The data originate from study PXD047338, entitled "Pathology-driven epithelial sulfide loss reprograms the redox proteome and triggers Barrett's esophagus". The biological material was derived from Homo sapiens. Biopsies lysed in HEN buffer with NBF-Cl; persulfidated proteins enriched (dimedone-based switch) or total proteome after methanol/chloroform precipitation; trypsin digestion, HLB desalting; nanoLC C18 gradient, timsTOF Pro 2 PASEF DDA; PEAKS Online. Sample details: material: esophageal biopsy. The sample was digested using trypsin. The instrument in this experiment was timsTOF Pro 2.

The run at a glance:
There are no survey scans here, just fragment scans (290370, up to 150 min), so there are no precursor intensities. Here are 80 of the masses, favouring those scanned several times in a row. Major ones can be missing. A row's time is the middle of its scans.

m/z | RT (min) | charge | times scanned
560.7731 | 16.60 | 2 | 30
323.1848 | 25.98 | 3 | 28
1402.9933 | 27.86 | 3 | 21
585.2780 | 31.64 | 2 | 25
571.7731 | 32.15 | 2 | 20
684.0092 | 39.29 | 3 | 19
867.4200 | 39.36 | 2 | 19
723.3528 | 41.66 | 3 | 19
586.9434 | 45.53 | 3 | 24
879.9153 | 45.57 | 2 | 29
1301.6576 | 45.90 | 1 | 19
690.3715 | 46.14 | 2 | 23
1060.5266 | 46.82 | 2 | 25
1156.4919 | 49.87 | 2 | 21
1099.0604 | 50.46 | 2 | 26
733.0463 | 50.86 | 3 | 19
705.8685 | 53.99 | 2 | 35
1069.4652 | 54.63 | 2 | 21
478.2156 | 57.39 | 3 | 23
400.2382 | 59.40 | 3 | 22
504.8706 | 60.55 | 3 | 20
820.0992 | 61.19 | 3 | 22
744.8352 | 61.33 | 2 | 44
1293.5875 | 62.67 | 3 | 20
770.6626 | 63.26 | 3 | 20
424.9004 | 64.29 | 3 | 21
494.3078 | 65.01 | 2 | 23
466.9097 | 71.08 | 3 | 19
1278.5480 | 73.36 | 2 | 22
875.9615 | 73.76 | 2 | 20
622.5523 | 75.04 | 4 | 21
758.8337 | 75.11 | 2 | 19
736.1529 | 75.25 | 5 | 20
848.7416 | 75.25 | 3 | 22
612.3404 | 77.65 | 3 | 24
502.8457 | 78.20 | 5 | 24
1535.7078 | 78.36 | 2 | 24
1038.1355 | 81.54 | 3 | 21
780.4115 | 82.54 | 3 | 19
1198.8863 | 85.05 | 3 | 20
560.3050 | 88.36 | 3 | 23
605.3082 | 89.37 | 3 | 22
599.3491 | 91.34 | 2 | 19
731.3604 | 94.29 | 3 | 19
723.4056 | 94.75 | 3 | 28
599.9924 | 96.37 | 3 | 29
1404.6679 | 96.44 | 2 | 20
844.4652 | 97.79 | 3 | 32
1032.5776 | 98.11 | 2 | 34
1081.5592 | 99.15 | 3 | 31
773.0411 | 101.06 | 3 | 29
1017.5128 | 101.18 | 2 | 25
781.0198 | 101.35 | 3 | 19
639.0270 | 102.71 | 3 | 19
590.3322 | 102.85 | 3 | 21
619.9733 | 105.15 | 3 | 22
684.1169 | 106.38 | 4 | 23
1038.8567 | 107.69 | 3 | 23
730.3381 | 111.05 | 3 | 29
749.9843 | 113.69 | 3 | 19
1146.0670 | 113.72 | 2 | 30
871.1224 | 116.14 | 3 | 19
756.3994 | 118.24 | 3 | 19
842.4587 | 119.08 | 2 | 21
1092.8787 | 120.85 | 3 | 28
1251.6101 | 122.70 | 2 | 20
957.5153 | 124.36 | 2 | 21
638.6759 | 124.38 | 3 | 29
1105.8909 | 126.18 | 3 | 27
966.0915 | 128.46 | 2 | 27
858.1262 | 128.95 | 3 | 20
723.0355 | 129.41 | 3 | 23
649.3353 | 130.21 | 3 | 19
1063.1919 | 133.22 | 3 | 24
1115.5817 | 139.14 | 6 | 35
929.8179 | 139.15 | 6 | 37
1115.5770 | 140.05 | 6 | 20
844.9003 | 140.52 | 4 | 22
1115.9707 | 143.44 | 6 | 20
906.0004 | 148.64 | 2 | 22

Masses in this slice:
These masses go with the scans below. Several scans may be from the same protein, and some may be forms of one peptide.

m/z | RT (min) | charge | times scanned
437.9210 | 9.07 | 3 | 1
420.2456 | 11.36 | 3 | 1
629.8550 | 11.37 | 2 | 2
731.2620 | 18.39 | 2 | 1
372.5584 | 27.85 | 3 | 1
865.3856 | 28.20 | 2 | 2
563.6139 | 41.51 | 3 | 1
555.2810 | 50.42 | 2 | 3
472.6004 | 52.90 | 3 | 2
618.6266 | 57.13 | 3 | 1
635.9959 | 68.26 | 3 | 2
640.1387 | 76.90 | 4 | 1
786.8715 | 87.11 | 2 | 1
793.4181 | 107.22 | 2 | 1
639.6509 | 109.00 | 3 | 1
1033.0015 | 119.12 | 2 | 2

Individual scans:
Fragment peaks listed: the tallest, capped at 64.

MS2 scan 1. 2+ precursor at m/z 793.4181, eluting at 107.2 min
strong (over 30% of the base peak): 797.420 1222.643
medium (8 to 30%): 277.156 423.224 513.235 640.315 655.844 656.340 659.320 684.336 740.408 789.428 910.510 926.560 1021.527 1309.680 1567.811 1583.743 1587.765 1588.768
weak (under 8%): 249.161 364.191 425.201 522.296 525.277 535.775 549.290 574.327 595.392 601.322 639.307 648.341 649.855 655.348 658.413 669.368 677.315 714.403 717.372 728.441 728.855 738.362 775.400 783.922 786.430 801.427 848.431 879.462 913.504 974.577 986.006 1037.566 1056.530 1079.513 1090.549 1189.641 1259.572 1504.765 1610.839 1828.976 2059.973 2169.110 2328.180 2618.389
Possible identities:
  LYSPSQIGAFVLM(diox)K | 0.90
Protein: Stress-70 protein, mitochondrial (HSPA9, P38646)
Ions assigned: 1222.643 [y11], 797.420 [y7], 740.408 [y6], 910.510 [y8], 789.428 [b7], 1309.680 [y12], 277.156 [b2], 1021.527 [y9-NH3], 423.224 [y3], 655.348 [y12 2+], 669.368 [y5], 249.161 [a2], 522.296 [y4], 364.191 [b3]

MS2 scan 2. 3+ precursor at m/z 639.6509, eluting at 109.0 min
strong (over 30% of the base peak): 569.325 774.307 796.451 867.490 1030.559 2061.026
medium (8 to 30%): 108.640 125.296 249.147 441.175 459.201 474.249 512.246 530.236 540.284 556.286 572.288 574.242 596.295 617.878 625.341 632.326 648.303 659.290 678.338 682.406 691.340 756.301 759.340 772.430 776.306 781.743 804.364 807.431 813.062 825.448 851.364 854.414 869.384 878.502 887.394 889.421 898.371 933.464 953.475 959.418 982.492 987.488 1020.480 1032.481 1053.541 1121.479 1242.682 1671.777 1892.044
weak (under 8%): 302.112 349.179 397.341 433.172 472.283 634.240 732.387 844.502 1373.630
Possible identities:
  AEESIEDIYANIPDLPK | 0.99
Protein: Palmdelphin (PALMD, Q9NP74)
Ions assigned: 569.325 [y5], 867.490 [y8], 774.307 [b7], 796.451 [y7], 1030.559 [y9], 887.394 [b8], 682.406 [y6], 756.301 [b7-H2O], 659.290 [b6], 530.236 [b5], 1121.479 [b10], 869.384 [b8-H2O], 472.283 [y4]

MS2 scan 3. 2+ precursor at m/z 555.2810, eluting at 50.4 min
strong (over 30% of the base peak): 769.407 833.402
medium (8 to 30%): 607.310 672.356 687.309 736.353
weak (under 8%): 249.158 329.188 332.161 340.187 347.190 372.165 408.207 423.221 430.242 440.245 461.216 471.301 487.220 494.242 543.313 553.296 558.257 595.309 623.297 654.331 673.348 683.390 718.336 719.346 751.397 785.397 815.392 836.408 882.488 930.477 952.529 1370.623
Possible identities:
  YLPELM(ox)AEK | 0.99
Protein: KH domain-containing, RNA-binding, signal transduction-associated protein 1 (KHDRBS1, Q07666) (or a close relative)
Ions assigned: 833.402 [y7], 769.407 [y7-CH4SO], 607.310 [y5], 736.353 [y6], 672.356 [y6-CH4SO], 558.257 [int(PELM(ox)A)], 543.313 [y5-CH4SO], 487.220 [int(PELM(ox))], 249.158 [a2], 347.190 [y3], 340.187 [int(LPE)], 815.392 [y7-H2O], 718.336 [y6-H2O], 408.207 [y7-H2O 2+], 332.161 [int(LM(ox)A)], 882.488 [y8-CH4SO], 329.188 [y3-H2O]

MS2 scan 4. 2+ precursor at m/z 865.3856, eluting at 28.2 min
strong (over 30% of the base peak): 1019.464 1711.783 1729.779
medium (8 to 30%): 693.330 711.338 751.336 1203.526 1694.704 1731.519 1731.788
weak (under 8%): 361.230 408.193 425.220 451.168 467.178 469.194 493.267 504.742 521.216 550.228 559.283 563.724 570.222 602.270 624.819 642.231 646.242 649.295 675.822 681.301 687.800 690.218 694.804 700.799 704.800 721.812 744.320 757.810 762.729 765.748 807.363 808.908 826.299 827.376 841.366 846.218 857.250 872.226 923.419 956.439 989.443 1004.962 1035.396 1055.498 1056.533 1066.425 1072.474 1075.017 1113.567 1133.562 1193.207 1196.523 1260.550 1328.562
Possible identities:
  QVQNGPSPDEM(ox)DIQR | 0.90
Protein: Ena/VASP-like protein (EVL, Q9UI08)
Ions assigned: 1729.779 [p], 1203.526 [y10], 693.330 [b7-H2O], 711.338 [b7], 923.419 [b9], 602.270 [y10 2+], 807.363 [y6], 687.800 [y12 2+], 1260.550 [y11]

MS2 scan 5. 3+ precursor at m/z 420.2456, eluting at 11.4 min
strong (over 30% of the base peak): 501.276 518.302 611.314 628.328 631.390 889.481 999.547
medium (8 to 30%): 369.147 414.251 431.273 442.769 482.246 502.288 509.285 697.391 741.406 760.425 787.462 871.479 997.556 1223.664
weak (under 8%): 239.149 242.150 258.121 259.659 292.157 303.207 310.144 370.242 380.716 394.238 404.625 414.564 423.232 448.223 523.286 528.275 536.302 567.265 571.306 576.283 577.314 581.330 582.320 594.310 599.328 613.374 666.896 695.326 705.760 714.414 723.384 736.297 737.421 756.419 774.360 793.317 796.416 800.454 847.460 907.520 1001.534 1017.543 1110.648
Possible identities:
  KIQEEISQKR | 0.99
Protein: Palmdelphin (PALMD, Q9NP74)
Ions assigned: 518.302 [y4], 631.390 [y5], 628.328 [b5], 889.481 [y7], 611.314 [b5-NH3], 501.276 [y4-NH3], 760.425 [y6], 431.273 [y3], 741.406 [b6], 414.251 [y3-NH3], 871.479 [y7-H2O], 259.659 [y4 2+], 1017.543 [y8], 380.716 [y6 2+], 613.374 [y5-H2O], 414.564 [p-NH3 3+], 242.150 [int(IQ)], 370.242 [b3]

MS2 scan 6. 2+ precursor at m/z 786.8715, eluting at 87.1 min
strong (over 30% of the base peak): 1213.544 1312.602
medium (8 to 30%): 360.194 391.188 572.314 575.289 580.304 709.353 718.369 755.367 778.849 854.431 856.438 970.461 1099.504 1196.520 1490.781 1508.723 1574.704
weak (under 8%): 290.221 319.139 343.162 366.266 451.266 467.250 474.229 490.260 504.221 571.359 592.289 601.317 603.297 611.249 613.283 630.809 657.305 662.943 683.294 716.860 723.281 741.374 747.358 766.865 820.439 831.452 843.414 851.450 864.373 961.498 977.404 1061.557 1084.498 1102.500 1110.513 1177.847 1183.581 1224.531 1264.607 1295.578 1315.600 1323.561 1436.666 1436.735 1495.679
Possible identities:
  M(ox)LVNENFEEYLR | 0.99
Protein: Retinol-binding protein 1 (RBP1, P09455)
Ions assigned: 1213.544 [y9], 1312.602 [y10], 970.461 [y7], 360.194 [b3], 580.304 [y4], 1099.504 [y8], 1196.520 [y9-NH3], 709.353 [y5], 1295.578 [y10-NH3], 474.229 [b4], 451.266 [y3], 343.162 [int(VNE)]

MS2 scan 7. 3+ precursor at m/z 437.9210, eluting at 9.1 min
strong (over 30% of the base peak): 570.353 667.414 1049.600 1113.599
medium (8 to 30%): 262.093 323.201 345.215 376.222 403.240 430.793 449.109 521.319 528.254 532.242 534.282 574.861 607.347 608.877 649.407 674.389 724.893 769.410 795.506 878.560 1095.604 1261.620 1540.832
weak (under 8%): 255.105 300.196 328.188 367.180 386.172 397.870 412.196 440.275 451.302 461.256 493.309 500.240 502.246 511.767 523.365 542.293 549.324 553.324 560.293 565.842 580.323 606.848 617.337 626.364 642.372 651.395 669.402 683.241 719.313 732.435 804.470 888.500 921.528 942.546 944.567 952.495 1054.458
Possible identities:
  VVGNM(ox)KPPKPTK | 0.99
Protein: Transcriptional repressor CTCF (CTCF, P49711)
Ions assigned: 667.414 [y6], 1113.599 [y10], 570.353 [y5], 795.506 [y7], 1095.604 [y10-H2O], 345.215 [y3], 649.407 [y6-H2O], 942.546 [y8], 606.848 [y11 2+], 328.188 [y3-NH3], 553.324 [y5-NH3], 451.302 [int(KPPK)]

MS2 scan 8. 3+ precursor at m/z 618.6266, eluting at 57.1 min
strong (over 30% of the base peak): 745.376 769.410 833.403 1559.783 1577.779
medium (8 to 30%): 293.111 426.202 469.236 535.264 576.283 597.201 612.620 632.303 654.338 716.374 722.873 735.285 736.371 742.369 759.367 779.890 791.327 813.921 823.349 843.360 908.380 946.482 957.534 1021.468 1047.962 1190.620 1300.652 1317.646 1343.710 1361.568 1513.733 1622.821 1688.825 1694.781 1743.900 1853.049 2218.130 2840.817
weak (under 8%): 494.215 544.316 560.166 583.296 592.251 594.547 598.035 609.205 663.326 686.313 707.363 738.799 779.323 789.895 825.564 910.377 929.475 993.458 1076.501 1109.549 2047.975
Possible identities:
  M(ox)EPENKYLPELM(ox)AEK | 0.90
Protein: KH domain-containing, RNA-binding, signal transduction-associated protein 1 (KHDRBS1, Q07666)
Ions assigned: 833.403 [y7], 1559.783 [y13-H2O], 769.410 [y7-CH4SO], 1577.779 [y13], 1688.825 [y14-H2O], 946.482 [y8], 908.380 [b7], 632.303 [int(PENKY)], 1021.468 [b8], 469.236 [int(PENK)], 612.620 [p-H2O 3+], 1109.549 [y9]

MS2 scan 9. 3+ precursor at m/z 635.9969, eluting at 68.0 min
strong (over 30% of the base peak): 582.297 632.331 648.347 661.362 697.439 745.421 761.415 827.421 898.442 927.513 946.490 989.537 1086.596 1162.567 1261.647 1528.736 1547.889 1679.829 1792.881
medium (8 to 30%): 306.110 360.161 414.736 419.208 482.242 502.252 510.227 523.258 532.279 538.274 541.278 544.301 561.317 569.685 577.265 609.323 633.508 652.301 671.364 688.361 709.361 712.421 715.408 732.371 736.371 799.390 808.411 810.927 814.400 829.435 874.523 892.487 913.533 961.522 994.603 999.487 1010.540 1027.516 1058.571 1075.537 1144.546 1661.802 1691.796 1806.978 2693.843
Possible identities:
  LLSAM(ox)LVSEGDLTEQKR | 0.99
Protein: Sister chromatid cohesion protein PDS5 homolog A (PDS5A, Q29RF7)
Ions assigned: 1679.829 [y15], 1162.567 [y10], 1261.647 [y11], 661.362 [y5], 946.490 [y8], 532.279 [b5], 1075.537 [y9], 1661.802 [y15-H2O], 538.274 [y9 2+], 306.110 [int(SAM(ox))], 1144.546 [y10-H2O]

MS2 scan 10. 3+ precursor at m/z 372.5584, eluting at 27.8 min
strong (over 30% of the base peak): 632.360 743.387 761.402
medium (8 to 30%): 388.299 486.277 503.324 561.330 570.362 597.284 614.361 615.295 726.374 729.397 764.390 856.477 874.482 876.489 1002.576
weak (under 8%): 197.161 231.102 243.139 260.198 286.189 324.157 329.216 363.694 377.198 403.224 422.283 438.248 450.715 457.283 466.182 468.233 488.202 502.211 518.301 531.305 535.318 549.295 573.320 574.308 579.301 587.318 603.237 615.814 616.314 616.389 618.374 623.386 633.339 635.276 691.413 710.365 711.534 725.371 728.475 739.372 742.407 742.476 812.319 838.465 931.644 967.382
Possible identities:
  LKIEEDKLK | 0.99
Protein: Palmdelphin (PALMD, Q9NP74)
Ions assigned: 761.402 [y6], 632.360 [y5], 743.387 [y6-H2O], 1002.576 [y8], 874.482 [y7], 614.361 [y5-H2O], 503.324 [y4], 856.477 [b7], 388.299 [y3], 838.465 [b7-H2O], 710.365 [b6-H2O], 260.198 [y2], 502.211 [int(EEDK)]

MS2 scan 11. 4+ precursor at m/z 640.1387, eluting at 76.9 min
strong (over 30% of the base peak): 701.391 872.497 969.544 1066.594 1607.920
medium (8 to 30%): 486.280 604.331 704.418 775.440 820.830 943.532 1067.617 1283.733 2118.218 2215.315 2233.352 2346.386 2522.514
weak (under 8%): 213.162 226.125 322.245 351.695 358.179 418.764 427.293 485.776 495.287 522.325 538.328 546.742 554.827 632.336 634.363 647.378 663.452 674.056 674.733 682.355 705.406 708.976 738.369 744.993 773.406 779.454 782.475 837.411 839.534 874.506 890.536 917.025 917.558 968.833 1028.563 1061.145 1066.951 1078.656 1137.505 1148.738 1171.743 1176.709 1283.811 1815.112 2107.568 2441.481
Possible identities:
  VLLLTGKPKPAGVLGAVNKPLSATGR | 0.90
Protein: Sister chromatid cohesion protein PDS5 homolog A (PDS5A, Q29RF7)
Ions assigned: 701.391 [y7], 1607.920 [y17], 2215.315 [y23-NH3], 943.532 [y9], 604.331 [y6], 1283.733 [y13], 2441.481 [y25-NH3], 782.475 [y24 3+], 917.025 [y19 2+], 213.162 [b2]
Another precursor seems to contribute: VLPPPAGYVPIR, 2+, precursor 639.88. Ions: 775.440 [y7], 872.497 [y8], 969.544 [y9], 1066.594 [y10]

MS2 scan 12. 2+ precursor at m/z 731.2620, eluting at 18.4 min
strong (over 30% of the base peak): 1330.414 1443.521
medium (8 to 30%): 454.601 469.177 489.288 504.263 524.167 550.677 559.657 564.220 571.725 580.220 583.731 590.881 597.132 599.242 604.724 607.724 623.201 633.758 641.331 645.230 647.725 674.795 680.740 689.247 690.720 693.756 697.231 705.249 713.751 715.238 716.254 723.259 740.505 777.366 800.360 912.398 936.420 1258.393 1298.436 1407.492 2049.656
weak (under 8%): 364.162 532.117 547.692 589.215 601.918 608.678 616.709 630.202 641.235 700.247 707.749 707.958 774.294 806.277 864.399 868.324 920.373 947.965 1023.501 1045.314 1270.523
Possible identities: unidentified

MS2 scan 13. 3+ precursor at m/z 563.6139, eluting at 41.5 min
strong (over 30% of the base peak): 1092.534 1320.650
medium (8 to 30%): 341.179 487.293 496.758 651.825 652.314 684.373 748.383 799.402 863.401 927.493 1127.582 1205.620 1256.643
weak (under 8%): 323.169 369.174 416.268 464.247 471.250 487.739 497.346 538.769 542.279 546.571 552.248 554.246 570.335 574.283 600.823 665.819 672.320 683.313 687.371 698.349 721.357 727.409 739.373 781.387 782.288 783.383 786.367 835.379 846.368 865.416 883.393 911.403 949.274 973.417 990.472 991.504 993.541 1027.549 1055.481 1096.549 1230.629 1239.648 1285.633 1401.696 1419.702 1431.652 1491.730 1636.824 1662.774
Possible identities:
  (pyro)-ETGVDLTKDNM(ox)ALQR | 0.55
Protein: Stress-70 protein, mitochondrial (HSPA9, P38646), if the peptide is right
Ions assigned: 1320.650 [y11], 1092.534 [y9], 863.401 [y7], 1256.643 [y11-CH4SO], 652.314 [y11-NH3 2+], 1205.620 [y10], 799.402 [y7-CH4SO], 487.293 [y4], 341.179 [a4], 684.373 [y6-CH4SO], 651.825 [y11-H2O 2+], 927.493 [y8-CH4SO], 748.383 [y6], 1419.702 [y12], 570.335 [y5-CH4SO], 542.279 [p-CH4SO 3+], 991.504 [y8], 698.349 [b7], 369.174 [b4], 846.368 [y7-NH3], 1401.696 [y12-H2O], 1055.481 [b10], 416.268 [y3], 487.739 [y8-NH3 2+]

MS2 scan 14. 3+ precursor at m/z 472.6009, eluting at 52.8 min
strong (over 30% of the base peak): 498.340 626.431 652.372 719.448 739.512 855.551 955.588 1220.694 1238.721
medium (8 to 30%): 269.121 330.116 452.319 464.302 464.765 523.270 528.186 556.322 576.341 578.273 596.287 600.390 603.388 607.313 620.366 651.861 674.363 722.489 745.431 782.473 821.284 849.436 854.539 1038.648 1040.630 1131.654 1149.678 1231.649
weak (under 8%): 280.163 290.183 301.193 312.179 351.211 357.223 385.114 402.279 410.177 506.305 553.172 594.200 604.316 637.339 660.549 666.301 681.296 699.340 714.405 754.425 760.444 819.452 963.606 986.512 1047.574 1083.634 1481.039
Possible identities:
  IAEM(ox)TDIKPILR | 0.99
Protein: Presequence protease, mitochondrial (PITRM1, Q5JRX3)
Ions assigned: 955.588 [y8], 498.340 [y4], 626.431 [y5], 739.512 [y6], 651.861 [y11 2+], 854.539 [y7], 1231.649 [y10], 452.319 [int(IKPI)], 722.489 [y6-NH3]

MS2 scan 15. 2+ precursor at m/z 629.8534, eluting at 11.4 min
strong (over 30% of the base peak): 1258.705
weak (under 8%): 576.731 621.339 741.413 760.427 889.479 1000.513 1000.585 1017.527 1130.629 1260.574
The same neutral mass as scan 5, in a different charge state and at about the same time. The peaks in common include that scan's b6, y6, y7 and y8.
Possible identities:
  KIQEEISQKR | 0.99
Protein: Palmdelphin (PALMD, Q9NP74)
Ions assigned: 1258.705 [p], 1017.527 [y8], 1130.629 [y9], 621.339 [p-NH3 2+], 889.479 [y7], 1000.513 [y8-NH3], 760.427 [y6], 741.413 [b6]

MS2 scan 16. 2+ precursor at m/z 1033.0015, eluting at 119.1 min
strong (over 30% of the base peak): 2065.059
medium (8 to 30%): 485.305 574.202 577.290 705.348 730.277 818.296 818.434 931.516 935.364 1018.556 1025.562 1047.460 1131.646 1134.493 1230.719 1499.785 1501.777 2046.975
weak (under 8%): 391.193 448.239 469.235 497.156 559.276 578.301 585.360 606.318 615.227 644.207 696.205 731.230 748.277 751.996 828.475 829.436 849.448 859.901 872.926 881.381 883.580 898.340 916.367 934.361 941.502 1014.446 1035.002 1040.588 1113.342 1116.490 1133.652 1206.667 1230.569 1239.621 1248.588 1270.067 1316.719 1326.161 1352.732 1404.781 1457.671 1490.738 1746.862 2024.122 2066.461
Possible identities:
  DSENQSSSVLSLLQSVSER | 0.99
Protein: Very large A-kinase anchor protein (CRYBG3, Q68DQ2)
Ions assigned: 818.434 [y7], 1018.556 [y9], 705.348 [y6], 1131.646 [y10], 730.277 [b7-H2O], 577.290 [y5], 931.516 [y8], 574.202 [b5], 1047.460 [b10], 1230.719 [y11], 818.296 [b8-NH3], 1134.493 [b11], 391.193 [y3], 1404.781 [y13], 1230.569 [b12-NH3], 916.367 [b9-H2O], 559.276 [y5-H2O], 748.277 [b7], 934.361 [b9], 644.207 [b6-NH3], 1116.490 [b11-H2O]

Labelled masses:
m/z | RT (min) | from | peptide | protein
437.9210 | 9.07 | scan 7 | VVGNM(ox)KPPKPTK | CTCF
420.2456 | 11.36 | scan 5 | KIQEEISQKR | PALMD
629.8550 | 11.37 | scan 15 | KIQEEISQKR | PALMD
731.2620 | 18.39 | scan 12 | unassigned | -
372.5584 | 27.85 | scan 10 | LKIEEDKLK | PALMD
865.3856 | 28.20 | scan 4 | QVQNGPSPDEM(ox)DIQR | EVL
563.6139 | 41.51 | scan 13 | (pyro)-ETGVDLTKDNM(ox)ALQR (uncertain) | HSPA9, if the peptide is right
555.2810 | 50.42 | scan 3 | YLPELM(ox)AEK | KHDRBS1 (or a close relative)
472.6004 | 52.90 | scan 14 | IAEM(ox)TDIKPILR | PITRM1
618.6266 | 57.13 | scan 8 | M(ox)EPENKYLPELM(ox)AEK | KHDRBS1
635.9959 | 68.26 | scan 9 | LLSAM(ox)LVSEGDLTEQKR | PDS5A
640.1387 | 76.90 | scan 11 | VLLLTGKPKPAGVLGAVNKPLSATGR | PDS5A
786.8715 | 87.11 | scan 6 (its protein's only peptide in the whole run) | M(ox)LVNENFEEYLR | RBP1 (rests on one peptide)
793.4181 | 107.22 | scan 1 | LYSPSQIGAFVLM(diox)K | HSPA9
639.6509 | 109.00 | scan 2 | AEESIEDIYANIPDLPK | PALMD
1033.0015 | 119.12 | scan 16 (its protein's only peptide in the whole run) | DSENQSSSVLSLLQSVSER | CRYBG3 (rests on one peptide)

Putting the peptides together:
- Scans 2, 5, 10 and 15: 3 peptides of Palmdelphin (PALMD, Q9NP74). These scans cover residues 19-37 and 132-148 of its 551 residues.
- Scans 3 and 8: 2 peptides of KH domain-containing, RNA-binding, signal transduction-associated protein 1 (KHDRBS1, Q07666). These scans cover residues 97-111 of its 443 residues. 1 of the peptides could also come from a close relative.
- Scans 9 and 11: 2 peptides of Sister chromatid cohesion protein PDS5 homolog A (PDS5A, Q29RF7). These scans cover residues 863-879 and 1128-1153 of its 1337 residues.